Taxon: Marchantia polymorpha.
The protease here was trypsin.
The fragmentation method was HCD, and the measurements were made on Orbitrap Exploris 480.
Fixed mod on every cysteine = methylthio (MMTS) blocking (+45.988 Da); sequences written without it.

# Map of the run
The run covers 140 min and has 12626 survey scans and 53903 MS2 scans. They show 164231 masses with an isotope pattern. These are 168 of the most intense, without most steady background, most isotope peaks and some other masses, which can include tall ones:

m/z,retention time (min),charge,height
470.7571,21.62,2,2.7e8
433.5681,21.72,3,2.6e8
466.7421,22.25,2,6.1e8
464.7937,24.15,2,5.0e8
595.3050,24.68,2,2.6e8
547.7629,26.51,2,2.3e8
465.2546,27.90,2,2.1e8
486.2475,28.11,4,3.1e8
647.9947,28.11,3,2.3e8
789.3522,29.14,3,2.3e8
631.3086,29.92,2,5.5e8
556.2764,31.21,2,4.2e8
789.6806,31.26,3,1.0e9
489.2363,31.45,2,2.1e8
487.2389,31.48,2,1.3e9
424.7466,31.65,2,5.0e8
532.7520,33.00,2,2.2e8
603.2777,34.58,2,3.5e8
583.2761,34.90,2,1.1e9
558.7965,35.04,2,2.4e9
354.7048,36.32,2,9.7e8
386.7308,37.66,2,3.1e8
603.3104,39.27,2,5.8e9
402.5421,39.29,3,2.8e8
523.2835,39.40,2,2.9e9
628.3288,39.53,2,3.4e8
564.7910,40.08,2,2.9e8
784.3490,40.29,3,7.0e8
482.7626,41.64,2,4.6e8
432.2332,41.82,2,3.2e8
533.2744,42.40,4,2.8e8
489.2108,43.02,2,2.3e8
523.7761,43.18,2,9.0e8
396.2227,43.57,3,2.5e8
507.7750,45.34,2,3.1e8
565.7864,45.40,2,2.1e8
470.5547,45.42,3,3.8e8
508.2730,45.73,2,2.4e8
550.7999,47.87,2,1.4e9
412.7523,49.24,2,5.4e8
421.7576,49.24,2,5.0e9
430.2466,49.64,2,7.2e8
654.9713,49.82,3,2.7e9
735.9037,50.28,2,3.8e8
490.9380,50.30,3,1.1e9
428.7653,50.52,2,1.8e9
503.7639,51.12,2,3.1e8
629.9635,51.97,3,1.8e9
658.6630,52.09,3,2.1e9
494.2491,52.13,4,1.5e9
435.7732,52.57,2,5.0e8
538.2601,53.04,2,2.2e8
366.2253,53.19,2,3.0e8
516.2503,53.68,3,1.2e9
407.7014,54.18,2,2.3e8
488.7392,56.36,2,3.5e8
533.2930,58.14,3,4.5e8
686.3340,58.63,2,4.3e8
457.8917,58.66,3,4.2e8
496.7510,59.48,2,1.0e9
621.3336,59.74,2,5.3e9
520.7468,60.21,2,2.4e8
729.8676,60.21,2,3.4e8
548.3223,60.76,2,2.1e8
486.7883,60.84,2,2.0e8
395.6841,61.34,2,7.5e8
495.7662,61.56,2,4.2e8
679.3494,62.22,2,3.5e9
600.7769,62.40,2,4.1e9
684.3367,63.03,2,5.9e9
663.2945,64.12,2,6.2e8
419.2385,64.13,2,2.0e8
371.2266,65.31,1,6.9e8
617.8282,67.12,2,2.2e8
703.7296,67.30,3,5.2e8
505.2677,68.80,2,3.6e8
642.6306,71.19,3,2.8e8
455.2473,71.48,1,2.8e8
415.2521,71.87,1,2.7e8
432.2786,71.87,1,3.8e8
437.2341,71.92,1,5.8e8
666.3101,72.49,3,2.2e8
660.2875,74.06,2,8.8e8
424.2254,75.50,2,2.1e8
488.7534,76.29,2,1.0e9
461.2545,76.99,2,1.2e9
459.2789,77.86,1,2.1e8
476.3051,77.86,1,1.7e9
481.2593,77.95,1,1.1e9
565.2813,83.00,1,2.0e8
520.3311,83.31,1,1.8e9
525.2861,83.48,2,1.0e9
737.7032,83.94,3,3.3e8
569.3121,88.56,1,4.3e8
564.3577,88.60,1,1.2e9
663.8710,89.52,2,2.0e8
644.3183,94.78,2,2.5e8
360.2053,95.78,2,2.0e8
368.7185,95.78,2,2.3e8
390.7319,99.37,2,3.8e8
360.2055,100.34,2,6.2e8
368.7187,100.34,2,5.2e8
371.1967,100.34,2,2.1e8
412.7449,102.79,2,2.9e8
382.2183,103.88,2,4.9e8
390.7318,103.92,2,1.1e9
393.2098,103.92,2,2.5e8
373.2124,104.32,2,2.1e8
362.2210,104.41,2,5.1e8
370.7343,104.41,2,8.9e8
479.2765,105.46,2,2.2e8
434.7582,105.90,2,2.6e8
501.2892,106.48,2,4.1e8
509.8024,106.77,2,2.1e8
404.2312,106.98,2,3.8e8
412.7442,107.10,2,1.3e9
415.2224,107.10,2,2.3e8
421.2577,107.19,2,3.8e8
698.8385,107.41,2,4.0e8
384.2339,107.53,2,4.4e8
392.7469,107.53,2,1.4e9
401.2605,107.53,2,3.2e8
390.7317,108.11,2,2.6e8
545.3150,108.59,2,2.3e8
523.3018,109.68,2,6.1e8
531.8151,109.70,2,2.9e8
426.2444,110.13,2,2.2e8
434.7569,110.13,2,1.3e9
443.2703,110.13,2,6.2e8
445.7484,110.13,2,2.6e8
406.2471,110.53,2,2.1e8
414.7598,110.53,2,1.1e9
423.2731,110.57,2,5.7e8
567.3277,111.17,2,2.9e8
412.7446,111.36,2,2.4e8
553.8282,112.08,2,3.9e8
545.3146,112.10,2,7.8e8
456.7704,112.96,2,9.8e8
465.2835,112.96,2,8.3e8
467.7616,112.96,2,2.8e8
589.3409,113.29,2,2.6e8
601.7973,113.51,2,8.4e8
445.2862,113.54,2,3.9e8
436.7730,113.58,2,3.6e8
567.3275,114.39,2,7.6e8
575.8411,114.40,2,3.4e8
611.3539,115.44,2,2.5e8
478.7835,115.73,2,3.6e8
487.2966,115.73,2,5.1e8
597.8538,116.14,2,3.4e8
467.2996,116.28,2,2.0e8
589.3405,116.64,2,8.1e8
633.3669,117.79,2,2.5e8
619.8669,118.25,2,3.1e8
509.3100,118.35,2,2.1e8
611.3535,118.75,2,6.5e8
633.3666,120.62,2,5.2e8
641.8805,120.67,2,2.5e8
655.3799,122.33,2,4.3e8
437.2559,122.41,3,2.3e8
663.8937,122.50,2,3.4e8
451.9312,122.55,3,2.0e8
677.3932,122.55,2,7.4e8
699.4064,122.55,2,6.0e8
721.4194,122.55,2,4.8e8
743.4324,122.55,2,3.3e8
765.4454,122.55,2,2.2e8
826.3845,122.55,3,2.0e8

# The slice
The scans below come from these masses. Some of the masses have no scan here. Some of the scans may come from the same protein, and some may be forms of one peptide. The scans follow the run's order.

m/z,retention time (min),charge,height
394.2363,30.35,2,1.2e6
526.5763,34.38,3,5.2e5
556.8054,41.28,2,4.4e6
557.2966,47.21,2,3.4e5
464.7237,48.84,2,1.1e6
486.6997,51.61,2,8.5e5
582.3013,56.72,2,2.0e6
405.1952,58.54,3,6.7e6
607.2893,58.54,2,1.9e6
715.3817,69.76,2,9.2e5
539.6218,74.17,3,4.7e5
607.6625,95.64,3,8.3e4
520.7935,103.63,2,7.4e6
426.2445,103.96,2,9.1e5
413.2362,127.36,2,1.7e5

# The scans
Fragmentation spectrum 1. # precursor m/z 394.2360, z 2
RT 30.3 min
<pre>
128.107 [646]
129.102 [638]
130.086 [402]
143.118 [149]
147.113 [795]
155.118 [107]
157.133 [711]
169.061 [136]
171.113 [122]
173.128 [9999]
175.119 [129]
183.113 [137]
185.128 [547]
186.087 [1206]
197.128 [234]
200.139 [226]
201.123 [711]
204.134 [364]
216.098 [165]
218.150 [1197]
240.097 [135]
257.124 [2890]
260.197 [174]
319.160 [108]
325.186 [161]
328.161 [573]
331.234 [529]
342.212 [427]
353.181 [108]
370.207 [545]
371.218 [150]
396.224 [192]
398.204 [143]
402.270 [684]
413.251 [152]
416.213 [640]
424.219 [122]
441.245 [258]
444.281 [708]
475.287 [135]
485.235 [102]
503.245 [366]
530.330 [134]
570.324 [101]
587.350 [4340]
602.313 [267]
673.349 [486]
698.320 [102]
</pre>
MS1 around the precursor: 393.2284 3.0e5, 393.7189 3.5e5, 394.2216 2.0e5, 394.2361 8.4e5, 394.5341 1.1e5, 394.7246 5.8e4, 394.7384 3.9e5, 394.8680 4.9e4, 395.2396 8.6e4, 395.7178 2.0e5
Interpretation: SIGQAIAK
Est. probability: 99%
From: arginine--tRNA ligase (AXG93_3459s1170, A0A176W4C6)
Ion assignments:
| m/z | ion |
|---|---|
| 129.102 | y1-H2O |
| 130.086 | y1-NH3 |
| 143.118 | IG-CO internal |
| 147.113 | y1 |
| 157.133 | AI-CO internal |
| 171.113 | IG internal |
| 173.128 | a2 |
| 183.113 | b2-H2O |
| 185.128 | AI internal |
| 186.087 | GQ internal |
| 200.139 | y2-H2O |
| 201.123 | b2 |
| 218.150 | y2 |
| 257.124 | GQA internal |
| 331.234 | y3 |
| 370.207 | IGQA internal |
| 402.270 | y4 |
| 530.330 | y5 |
| 570.324 | b6 |
| 587.350 | y6 |

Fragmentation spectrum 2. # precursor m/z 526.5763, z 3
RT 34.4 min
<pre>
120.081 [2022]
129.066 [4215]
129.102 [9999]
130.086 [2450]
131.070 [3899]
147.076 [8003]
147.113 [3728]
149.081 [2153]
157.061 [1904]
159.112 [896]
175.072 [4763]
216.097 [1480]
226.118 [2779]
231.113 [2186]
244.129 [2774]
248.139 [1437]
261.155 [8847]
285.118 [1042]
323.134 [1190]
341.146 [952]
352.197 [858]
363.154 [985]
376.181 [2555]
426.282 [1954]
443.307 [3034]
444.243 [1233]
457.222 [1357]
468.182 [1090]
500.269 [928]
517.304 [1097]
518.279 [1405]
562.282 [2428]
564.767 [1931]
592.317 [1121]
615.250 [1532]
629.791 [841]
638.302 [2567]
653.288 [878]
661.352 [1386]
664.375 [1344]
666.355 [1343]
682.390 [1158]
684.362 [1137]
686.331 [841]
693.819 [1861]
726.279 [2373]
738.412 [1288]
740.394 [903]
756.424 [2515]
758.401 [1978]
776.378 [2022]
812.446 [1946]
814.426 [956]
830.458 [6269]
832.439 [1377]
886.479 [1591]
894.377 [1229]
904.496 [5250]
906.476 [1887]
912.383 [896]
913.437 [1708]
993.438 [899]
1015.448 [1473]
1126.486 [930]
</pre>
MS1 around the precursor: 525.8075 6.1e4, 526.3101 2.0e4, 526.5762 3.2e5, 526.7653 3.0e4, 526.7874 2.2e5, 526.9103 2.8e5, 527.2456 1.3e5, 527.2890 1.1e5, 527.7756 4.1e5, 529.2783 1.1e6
Interpretation: SSQFTNHDVSVDNK
Est. probability: 99%
From: Elongator complex protein 5 (Mp_7g09690, A0AAF6BXV1)
Ion assignments:
| m/z | ion |
|---|---|
| 120.081 | imm(F) |
| 129.102 | y1-H2O |
| 130.086 | y1-NH3 |
| 147.076 | a2 |
| 147.113 | y1 |
| 157.061 | b2-H2O |
| 175.072 | b2 |
| 244.129 | y2-NH3 |
| 261.155 | y2 |
| 285.118 | b3-H2O |
| 376.181 | y3 |
| 457.222 | y8 2+ |
| 468.182 | TNHD internal |
| 562.282 | y5 |
| 564.767 | y10 2+ |
| 629.791 | y11-NH3 2+ |
| 638.302 | y11 2+ |
| 661.352 | y6 |
| 693.819 | y12-NH3 2+ |
| 776.378 | y7 |
| 913.437 | y8 |

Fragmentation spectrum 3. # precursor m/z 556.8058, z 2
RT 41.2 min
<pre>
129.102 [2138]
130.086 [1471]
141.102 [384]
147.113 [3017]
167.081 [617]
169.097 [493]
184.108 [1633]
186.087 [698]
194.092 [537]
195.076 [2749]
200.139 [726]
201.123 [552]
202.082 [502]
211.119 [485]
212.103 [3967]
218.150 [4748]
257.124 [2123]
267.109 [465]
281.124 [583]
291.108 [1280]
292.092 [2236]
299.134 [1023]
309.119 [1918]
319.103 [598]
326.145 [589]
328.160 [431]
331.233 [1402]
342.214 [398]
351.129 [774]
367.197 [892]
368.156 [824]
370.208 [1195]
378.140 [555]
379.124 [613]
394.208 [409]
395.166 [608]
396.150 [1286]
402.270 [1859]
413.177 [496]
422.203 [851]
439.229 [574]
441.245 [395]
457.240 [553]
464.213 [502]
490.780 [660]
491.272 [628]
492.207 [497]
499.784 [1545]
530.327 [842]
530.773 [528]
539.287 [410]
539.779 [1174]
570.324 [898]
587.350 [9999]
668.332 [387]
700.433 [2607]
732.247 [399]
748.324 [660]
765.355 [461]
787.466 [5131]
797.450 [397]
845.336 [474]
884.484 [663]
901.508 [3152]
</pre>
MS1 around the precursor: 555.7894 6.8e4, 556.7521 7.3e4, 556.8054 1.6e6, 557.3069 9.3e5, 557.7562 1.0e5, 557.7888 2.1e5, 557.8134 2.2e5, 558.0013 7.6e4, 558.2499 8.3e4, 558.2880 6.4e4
Compared with scan 1, this peptide measures about 325.14 Da heavier. Recurring here: that scan's y1, y2, y3, y4, y5 and y6.
Interpretation: NPNSIGQAIAK
Est. probability: 99%
From: arginine--tRNA ligase (AXG93_3459s1170, A0A176W4C6)
Ion assignments:
| m/z | ion |
|---|---|
| 129.102 | y1-H2O |
| 130.086 | y1-NH3 |
| 147.113 | y1 |
| 184.108 | a2 |
| 186.087 | GQ internal |
| 194.092 | b2-H2O |
| 195.076 | b2-NH3 |
| 200.139 | y2-H2O |
| 201.123 | y2-NH3 |
| 202.082 | NS internal |
| 212.103 | b2 |
| 218.150 | y2 |
| 257.124 | GQA internal |
| 281.124 | PNS-H2O internal |
| 299.134 | PNS internal |
| 309.119 | b3-NH3 |
| 326.145 | b3 |
| 331.233 | y3 |
| 370.208 | IGQA internal |
| 395.166 | b4-H2O |
| 396.150 | b4-NH3 |
| 402.270 | y4 |
| 413.177 | b4 |
| 490.780 | y10-H2O 2+ |
| 491.272 | y10-NH3 2+ |
| 499.784 | y10 2+ |
| 530.327 | y5 |
| 570.324 | y6-NH3 |
| 587.350 | y6 |
| 700.433 | y7 |
| 765.355 | b8-NH3 |
| 787.466 | y8 |
| 884.484 | y9-NH3 |
| 901.508 | y9 |

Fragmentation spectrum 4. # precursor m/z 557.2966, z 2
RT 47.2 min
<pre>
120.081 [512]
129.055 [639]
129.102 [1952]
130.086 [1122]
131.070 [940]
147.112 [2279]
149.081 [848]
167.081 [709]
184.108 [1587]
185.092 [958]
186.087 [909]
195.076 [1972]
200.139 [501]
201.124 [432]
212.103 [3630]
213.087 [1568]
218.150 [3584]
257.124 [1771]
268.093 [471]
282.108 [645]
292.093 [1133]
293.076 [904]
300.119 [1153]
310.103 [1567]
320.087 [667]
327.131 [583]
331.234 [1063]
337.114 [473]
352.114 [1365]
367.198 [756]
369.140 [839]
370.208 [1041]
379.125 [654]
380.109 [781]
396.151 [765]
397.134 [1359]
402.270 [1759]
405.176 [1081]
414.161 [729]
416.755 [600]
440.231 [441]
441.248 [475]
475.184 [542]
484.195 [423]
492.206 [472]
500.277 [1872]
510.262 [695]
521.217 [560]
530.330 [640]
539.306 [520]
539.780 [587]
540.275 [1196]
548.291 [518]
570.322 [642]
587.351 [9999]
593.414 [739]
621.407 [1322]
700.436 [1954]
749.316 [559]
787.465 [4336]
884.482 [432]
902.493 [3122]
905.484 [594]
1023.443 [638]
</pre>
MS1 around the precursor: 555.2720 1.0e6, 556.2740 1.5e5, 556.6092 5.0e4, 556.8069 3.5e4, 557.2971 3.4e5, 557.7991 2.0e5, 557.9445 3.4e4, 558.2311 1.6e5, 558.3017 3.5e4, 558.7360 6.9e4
Compared with scan 3, the neutral mass is about 0.98 Da heavier. Recurring here: that scan's y1, y2, y3, y4, y5, y6, y7 and y8. Moved by the same mass, divided by the ion's charge: that scan's b3 to 327.131, b4 to 414.161, y9 to 902.493, y10 2+ to 500.277.
Interpretation: NPN[Deamidated]SIGQAIAK
Est. probability: 99%
From: arginine--tRNA ligase (AXG93_3459s1170, A0A176W4C6)
Ion assignments:
| m/z | ion |
|---|---|
| 129.102 | y1-H2O |
| 130.086 | y1-NH3 |
| 147.112 | y1 |
| 184.108 | a2 |
| 185.092 | PN[Deamidated]-CO internal |
| 186.087 | GQ internal |
| 195.076 | b2-NH3 |
| 200.139 | y2-H2O |
| 201.124 | y2-NH3 |
| 212.103 | b2 |
| 213.087 | PN[Deamidated] internal |
| 218.150 | y2 |
| 257.124 | GQA internal |
| 282.108 | PN[Deamidated]S-H2O internal |
| 300.119 | PN[Deamidated]S internal |
| 310.103 | b3-NH3 |
| 327.131 | b3 |
| 331.234 | y3 |
| 370.208 | IGQA internal |
| 396.151 | b4-H2O |
| 397.134 | b4-NH3 |
| 402.270 | y4 |
| 414.161 | b4 |
| 500.277 | y10 2+ |
| 530.330 | y5 |
| 548.291 | parent-H2O 2+ |
| 570.322 | y6-NH3 |
| 587.351 | y6 |
| 700.436 | y7 |
| 787.465 | y8 |
| 884.482 | y9-H2O |
| 902.493 | y9 |

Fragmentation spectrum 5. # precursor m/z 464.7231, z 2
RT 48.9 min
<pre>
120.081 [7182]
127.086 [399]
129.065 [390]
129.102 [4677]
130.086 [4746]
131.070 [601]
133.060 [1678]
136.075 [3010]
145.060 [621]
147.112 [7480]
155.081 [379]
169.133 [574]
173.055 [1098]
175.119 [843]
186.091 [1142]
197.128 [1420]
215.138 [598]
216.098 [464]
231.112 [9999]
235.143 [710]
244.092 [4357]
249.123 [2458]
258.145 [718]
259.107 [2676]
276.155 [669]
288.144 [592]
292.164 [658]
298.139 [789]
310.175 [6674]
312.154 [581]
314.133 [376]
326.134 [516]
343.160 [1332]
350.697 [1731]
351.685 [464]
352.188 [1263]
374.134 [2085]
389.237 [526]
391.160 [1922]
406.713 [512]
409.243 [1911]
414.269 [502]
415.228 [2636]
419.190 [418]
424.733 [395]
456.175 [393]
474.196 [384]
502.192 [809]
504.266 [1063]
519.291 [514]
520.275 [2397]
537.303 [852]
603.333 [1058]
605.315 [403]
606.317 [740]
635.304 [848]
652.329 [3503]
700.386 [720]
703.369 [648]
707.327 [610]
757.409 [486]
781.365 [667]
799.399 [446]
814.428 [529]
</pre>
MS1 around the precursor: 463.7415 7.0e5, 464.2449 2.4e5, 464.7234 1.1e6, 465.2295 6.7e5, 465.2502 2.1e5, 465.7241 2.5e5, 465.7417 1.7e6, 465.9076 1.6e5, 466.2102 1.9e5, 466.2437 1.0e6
Interpretation: EFDQVYK
Est. probability: 99%
From: arginine--tRNA ligase (AXG93_3459s1170, A0A176W4C6)
Ion assignments:
| m/z | ion |
|---|---|
| 120.081 | imm(F) |
| 129.102 | y1-H2O |
| 130.086 | y1-NH3 |
| 136.075 | imm(Y) |
| 147.112 | y1 |
| 216.098 | DQ-CO internal |
| 244.092 | DQ internal |
| 249.123 | a2 |
| 259.107 | b2-H2O |
| 292.164 | y2-H2O |
| 310.175 | y2 |
| 343.160 | DQV internal |
| 374.134 | b3-H2O |
| 391.160 | FDQ internal |
| 409.243 | y3 |
| 502.192 | b4-H2O |
| 519.291 | y4-H2O |
| 520.275 | y4-NH3 |
| 537.303 | y4 |
| 635.304 | y5-NH3 |
| 652.329 | y5 |
| 799.399 | y6 |

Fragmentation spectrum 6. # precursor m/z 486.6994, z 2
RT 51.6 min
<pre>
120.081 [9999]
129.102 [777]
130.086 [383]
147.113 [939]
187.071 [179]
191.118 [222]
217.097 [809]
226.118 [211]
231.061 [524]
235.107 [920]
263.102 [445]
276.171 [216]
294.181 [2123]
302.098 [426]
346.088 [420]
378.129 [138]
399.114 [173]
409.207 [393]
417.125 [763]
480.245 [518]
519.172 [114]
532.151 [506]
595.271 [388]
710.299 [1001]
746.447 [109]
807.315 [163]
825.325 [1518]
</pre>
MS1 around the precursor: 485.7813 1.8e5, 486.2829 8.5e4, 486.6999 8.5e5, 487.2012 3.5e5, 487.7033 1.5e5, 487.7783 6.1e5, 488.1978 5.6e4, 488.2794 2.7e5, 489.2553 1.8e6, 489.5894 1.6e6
Interpretation: FDDDADFK
Est. probability: 99%
From: arginine--tRNA ligase (AXG93_3459s1170, A0A176W4C6)
Ion assignments:
| m/z | ion |
|---|---|
| 120.081 | imm(F) |
| 129.102 | y1-H2O |
| 130.086 | y1-NH3 |
| 147.113 | y1 |
| 187.071 | DA internal |
| 231.061 | DD internal |
| 235.107 | a2 |
| 263.102 | b2 |
| 276.171 | y2-H2O |
| 294.181 | y2 |
| 302.098 | DDA internal |
| 346.088 | DDD internal |
| 378.129 | b3 |
| 409.207 | y3 |
| 417.125 | DDDA internal |
| 480.245 | y4 |
| 595.271 | y5 |
| 710.299 | y6 |
| 807.315 | y7-H2O |
| 825.325 | y7 |

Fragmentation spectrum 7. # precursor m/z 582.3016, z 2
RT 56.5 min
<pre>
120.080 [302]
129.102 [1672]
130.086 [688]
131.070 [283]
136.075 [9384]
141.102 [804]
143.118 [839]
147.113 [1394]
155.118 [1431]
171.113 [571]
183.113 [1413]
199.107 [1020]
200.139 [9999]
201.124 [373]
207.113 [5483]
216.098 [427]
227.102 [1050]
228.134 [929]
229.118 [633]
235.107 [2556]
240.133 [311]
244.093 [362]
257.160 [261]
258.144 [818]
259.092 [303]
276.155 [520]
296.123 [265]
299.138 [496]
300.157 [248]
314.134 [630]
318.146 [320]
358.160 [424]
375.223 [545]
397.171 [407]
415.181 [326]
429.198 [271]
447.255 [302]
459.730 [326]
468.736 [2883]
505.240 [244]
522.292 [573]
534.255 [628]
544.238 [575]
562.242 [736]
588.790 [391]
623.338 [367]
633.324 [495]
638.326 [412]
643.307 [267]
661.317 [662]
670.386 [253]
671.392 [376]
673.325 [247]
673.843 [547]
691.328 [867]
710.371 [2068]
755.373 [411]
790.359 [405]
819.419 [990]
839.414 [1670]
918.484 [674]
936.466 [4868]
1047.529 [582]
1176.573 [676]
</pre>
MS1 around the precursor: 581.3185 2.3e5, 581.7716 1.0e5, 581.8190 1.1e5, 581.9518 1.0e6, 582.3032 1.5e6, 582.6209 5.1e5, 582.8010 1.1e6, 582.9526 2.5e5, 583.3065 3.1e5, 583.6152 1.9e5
Interpretation: NIPESTFVEK
Est. probability: 99%
From: arginine--tRNA ligase (AXG93_3459s1170, A0A176W4C6)
Ion assignments:
| m/z | ion |
|---|---|
| 120.080 | imm(F) |
| 129.102 | y1-H2O |
| 130.086 | y1-NH3 |
| 147.113 | y1 |
| 200.139 | a2 |
| 228.134 | b2 |
| 258.144 | y2-H2O |
| 276.155 | y2 |
| 296.123 | PES-H2O internal |
| 314.134 | PES internal |
| 375.223 | y3 |
| 415.181 | PEST internal |
| 459.730 | y8-H2O 2+ |
| 468.736 | y8 2+ |
| 522.292 | y4 |
| 623.338 | y5 |
| 661.317 | PESTFV internal |
| 710.371 | y6 |
| 839.414 | y7 |
| 936.466 | y8 |
Probably co-isolated: AYYAVEEVKEDATQK [z=3] - b2 235.107, y4 447.255, y6 691.328, y7 819.419, y8 918.484, y9 1047.529, y10 1176.573

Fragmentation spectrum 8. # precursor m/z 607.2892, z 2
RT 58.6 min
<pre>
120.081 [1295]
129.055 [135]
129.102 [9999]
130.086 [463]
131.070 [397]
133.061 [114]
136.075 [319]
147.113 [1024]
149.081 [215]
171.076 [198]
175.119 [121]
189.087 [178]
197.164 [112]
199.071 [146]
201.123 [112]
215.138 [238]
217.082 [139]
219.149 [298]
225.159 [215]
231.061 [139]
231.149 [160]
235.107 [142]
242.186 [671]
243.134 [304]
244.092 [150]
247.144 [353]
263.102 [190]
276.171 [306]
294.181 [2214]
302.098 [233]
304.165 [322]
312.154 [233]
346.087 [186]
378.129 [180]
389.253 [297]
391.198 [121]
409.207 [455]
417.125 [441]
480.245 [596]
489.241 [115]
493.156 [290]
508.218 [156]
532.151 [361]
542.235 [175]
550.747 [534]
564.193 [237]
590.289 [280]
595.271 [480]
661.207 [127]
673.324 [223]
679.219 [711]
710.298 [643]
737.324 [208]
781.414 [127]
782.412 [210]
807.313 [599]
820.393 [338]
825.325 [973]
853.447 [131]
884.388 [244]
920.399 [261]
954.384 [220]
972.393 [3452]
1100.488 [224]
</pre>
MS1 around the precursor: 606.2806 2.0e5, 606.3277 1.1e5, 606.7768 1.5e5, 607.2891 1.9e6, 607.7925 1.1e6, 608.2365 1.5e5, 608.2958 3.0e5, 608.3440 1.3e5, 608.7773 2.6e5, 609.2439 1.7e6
Relative to scan 6, the neutral mass is about 241.18 Da heavier. Recurring here: scan 6's y1, y2, y3, y4, y5, y6 and y7.
Interpretation: LKFDDDADFK
Est. probability: 99%
From: arginine--tRNA ligase (AXG93_3459s1170, A0A176W4C6)
Ion assignments:
| m/z | ion |
|---|---|
| 120.081 | imm(F) |
| 129.102 | y1-H2O |
| 130.086 | y1-NH3 |
| 147.113 | y1 |
| 225.159 | b2-NH3 |
| 231.061 | DD internal |
| 235.107 | FD-CO internal |
| 242.186 | b2 |
| 263.102 | FD internal |
| 276.171 | y2-H2O |
| 294.181 | y2 |
| 302.098 | DDA internal |
| 346.087 | DDD internal |
| 378.129 | FDD internal |
| 389.253 | b3 |
| 391.198 | y3-H2O |
| 409.207 | y3 |
| 417.125 | DDDA internal |
| 480.245 | y4 |
| 493.156 | FDDD internal |
| 542.235 | y9-NH3 2+ |
| 550.747 | y9 2+ |
| 595.271 | y5 |
| 710.298 | y6 |
| 807.313 | y7-H2O |
| 825.325 | y7 |
| 920.399 | b8 |
| 954.384 | y8-H2O |
| 972.393 | y8 |
| 1100.488 | y9 |

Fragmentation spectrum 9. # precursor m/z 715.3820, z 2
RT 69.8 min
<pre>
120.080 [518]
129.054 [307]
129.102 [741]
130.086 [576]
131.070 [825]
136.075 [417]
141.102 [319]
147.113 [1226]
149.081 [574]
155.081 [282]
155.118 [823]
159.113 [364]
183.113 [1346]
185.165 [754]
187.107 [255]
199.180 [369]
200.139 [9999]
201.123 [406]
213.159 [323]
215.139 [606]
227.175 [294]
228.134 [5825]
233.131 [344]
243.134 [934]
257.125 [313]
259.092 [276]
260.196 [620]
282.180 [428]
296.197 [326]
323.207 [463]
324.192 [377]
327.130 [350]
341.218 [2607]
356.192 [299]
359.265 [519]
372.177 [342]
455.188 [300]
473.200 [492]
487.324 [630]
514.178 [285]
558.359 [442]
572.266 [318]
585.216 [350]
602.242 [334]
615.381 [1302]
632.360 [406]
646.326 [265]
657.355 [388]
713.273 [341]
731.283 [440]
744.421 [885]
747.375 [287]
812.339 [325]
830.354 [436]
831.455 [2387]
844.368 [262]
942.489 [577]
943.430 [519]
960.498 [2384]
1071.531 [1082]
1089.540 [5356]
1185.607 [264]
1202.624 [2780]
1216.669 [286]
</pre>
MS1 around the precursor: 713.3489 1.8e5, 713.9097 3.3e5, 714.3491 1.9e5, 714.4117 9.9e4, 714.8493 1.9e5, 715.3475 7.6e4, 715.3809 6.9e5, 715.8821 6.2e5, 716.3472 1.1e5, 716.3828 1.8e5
Interpretation: NLIEESEGAQVIK
Est. probability: 99%
From: arginine--tRNA ligase (AXG93_3459s1170, A0A176W4C6)
Ion assignments:
| m/z | ion |
|---|---|
| 129.102 | y1-H2O |
| 130.086 | y1-NH3 |
| 147.113 | y1 |
| 185.165 | VI-CO internal |
| 199.180 | LI-CO internal |
| 200.139 | a2 |
| 213.159 | VI internal |
| 215.139 | IE-CO internal |
| 227.175 | LI internal |
| 228.134 | b2 |
| 243.134 | IE internal |
| 257.125 | GAQ internal |
| 259.092 | EE internal |
| 260.196 | y2 |
| 323.207 | b3-H2O |
| 324.192 | b3-NH3 |
| 341.218 | b3 |
| 356.192 | GAQV internal |
| 359.265 | y3 |
| 372.177 | IEE internal |
| 487.324 | y4 |
| 558.359 | y5 |
| 615.381 | y6 |
| 744.421 | y7 |
| 831.455 | y8 |
| 942.489 | y9-H2O |
| 943.430 | b9 |
| 960.498 | y9 |
| 1071.531 | y10-H2O |
| 1089.540 | y10 |
| 1185.607 | y11-NH3 |
| 1202.624 | y11 |

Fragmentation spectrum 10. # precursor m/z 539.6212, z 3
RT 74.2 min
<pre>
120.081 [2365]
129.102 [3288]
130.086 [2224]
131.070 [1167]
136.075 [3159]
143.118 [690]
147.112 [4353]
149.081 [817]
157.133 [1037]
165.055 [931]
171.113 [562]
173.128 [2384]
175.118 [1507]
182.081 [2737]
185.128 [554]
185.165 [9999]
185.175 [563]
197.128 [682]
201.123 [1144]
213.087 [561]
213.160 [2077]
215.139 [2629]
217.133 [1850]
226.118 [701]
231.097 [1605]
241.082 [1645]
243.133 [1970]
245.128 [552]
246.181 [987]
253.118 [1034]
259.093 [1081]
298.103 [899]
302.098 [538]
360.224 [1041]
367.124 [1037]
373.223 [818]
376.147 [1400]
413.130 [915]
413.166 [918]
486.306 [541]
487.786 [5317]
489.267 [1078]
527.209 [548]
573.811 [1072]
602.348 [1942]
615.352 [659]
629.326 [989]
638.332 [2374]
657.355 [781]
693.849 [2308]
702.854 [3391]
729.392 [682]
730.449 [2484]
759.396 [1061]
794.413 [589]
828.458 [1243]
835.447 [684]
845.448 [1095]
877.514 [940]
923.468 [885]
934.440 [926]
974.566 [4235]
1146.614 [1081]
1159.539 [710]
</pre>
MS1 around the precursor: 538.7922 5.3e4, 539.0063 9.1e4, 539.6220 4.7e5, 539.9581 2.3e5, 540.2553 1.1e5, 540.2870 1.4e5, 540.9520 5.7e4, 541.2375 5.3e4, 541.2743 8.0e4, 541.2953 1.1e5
Interpretation: VLEEGDPFKLENVK
Est. probability: 99%
From: Phosphoglycerate kinase (AXG93_1713s1010, A0A176VSJ0)
Ion assignments:
| m/z | ion |
|---|---|
| 120.081 | imm(F) |
| 129.102 | y1-H2O |
| 130.086 | y1-NH3 |
| 147.112 | y1 |
| 185.165 | a2 |
| 213.087 | DP internal |
| 213.160 | b2 |
| 215.139 | LE-CO internal |
| 217.133 | PF-CO internal |
| 231.097 | EE-CO internal |
| 241.082 | EE-H2O internal |
| 243.133 | LE internal |
| 245.128 | PF internal |
| 246.181 | y2 |
| 259.093 | EE internal |
| 302.098 | EGD internal |
| 360.224 | y3 |
| 373.223 | PFK internal |
| 486.306 | PFKL internal |
| 487.786 | y8 2+ |
| 489.267 | y4 |
| 573.811 | y10 2+ |
| 602.348 | y5 |
| 615.352 | PFKLE internal |
| 629.326 | b11 2+ |
| 638.332 | y11 2+ |
| 693.849 | y12-H2O 2+ |
| 702.854 | y12 2+ |
| 729.392 | PFKLEN internal |
| 730.449 | y6 |
| 759.396 | y13 2+ |
| 877.514 | y7 |
| 974.566 | y8 |
| 1146.614 | y10 |

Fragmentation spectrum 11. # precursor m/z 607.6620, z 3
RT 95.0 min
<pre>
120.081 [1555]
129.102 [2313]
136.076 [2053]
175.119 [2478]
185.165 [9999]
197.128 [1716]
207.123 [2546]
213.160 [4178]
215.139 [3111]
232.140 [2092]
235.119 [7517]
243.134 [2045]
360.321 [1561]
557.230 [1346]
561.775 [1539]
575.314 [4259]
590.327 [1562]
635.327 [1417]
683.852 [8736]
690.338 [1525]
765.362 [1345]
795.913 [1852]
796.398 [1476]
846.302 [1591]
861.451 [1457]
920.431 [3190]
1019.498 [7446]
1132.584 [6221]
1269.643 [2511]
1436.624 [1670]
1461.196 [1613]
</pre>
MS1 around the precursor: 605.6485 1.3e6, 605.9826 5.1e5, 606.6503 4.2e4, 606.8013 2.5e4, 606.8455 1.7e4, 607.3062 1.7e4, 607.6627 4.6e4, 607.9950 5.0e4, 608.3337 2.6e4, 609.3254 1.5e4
Interpretation: VLELPHIVETDTLEGR
Est. probability: 99%
From: Phosphoglycerate kinase (AXG93_1713s1010, A0A176VSJ0)
Ion assignments:
| m/z | ion |
|---|---|
| 175.119 | y1 |
| 185.165 | a2 |
| 197.128 | TL-H2O internal |
| 207.123 | PH-CO internal |
| 213.160 | b2 |
| 215.139 | TL internal |
| 232.140 | y2 |
| 235.119 | PH internal |
| 243.134 | LE internal |
| 575.314 | y5 |
| 635.327 | y11 2+ |
| 683.852 | y12 2+ |
| 690.338 | y6 |
| 795.913 | y14-H2O 2+ |
| 796.398 | y14-NH3 2+ |
| 861.451 | y15 2+ |
| 920.431 | y8 |
| 1019.498 | y9 |
| 1132.584 | y10 |
| 1269.643 | y11 |

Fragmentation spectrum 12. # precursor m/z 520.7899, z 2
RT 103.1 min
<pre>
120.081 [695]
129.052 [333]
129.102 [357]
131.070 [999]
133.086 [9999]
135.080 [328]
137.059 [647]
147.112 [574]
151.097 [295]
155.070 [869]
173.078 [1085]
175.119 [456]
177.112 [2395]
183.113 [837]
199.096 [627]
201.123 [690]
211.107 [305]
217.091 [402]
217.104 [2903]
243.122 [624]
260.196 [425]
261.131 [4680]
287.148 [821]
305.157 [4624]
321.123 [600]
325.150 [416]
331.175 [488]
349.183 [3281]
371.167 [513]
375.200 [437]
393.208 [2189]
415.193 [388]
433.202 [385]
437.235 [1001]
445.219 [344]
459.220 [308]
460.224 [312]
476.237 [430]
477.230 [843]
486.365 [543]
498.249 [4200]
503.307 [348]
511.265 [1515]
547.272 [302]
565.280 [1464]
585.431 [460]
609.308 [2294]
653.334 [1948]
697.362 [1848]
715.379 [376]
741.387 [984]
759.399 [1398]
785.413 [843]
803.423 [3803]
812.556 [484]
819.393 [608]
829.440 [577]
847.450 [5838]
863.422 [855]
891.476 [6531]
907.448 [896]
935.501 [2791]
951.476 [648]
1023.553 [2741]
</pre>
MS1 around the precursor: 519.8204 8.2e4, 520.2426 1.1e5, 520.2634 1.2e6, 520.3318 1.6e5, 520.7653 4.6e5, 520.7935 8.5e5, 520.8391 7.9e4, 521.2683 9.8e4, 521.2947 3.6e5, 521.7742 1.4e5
Interpretation: no reliable match

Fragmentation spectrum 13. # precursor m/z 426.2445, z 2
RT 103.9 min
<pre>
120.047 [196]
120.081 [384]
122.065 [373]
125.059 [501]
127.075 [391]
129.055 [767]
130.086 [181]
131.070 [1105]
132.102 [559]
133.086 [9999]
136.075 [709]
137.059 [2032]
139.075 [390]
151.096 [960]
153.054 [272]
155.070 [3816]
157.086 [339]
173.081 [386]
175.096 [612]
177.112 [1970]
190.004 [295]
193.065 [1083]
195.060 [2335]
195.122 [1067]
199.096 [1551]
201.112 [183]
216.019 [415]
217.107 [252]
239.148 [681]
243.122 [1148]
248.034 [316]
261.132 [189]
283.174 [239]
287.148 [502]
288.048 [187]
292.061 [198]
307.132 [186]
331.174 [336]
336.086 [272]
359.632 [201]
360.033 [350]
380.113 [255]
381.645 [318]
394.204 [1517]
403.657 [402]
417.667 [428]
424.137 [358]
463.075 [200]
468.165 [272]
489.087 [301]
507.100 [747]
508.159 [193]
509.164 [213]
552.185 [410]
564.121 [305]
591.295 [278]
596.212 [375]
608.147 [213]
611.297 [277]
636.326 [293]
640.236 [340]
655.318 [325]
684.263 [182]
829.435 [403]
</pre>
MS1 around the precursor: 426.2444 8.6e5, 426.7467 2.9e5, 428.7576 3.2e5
Interpretation: unidentified

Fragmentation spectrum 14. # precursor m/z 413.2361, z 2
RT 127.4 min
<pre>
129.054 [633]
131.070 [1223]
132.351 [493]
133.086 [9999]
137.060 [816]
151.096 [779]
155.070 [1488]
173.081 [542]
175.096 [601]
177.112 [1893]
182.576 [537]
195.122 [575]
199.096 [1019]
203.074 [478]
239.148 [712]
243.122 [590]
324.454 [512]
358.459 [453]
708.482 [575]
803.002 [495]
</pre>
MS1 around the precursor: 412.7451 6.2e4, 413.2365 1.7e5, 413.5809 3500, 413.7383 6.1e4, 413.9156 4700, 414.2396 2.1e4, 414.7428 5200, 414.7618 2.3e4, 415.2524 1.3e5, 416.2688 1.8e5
Interpretation: no peptide assigned

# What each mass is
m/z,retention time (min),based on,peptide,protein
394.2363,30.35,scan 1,SIGQAIAK,arginine--tRNA ligase (A0A176W4C6)
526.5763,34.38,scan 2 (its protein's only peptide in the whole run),SSQFTNHDVSVDNK,Elongator complex protein 5 (A0AAF6BXV1) (rests on one peptide)
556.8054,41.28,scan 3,NPNSIGQAIAK,arginine--tRNA ligase (A0A176W4C6)
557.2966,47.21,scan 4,NPN[Deamidated]SIGQAIAK,arginine--tRNA ligase (A0A176W4C6)
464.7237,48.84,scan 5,EFDQVYK,arginine--tRNA ligase (A0A176W4C6)
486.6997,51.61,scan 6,FDDDADFK,arginine--tRNA ligase (A0A176W4C6)
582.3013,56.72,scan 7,NIPESTFVEK,arginine--tRNA ligase (A0A176W4C6)
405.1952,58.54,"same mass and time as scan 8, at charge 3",LKFDDDADFK,arginine--tRNA ligase (A0A176W4C6)
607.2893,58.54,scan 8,LKFDDDADFK,arginine--tRNA ligase (A0A176W4C6)
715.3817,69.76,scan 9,NLIEESEGAQVIK,arginine--tRNA ligase (A0A176W4C6)
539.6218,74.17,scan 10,VLEEGDPFKLENVK,Phosphoglycerate kinase (A0A176VSJ0)
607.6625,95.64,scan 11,VLELPHIVETDTLEGR,Phosphoglycerate kinase (A0A176VSJ0)
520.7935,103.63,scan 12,unassigned,-
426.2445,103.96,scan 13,unassigned,-
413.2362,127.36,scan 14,unassigned,-

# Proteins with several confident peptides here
- Scans 1, 3, 4, 5, 6, 7, 8 and 9: 7 peptides of arginine--tRNA ligase (AXG93_3459s1170, A0A176W4C6). These scans cover residues 160-180, 307-316, 347-353 and 382-394 of its 680 residues.
- Scans 10 and 11: 2 peptides of Phosphoglycerate kinase (AXG93_1713s1010, A0A176VSJ0). These scans cover residues 306-321 and 437-450 of its 482 residues.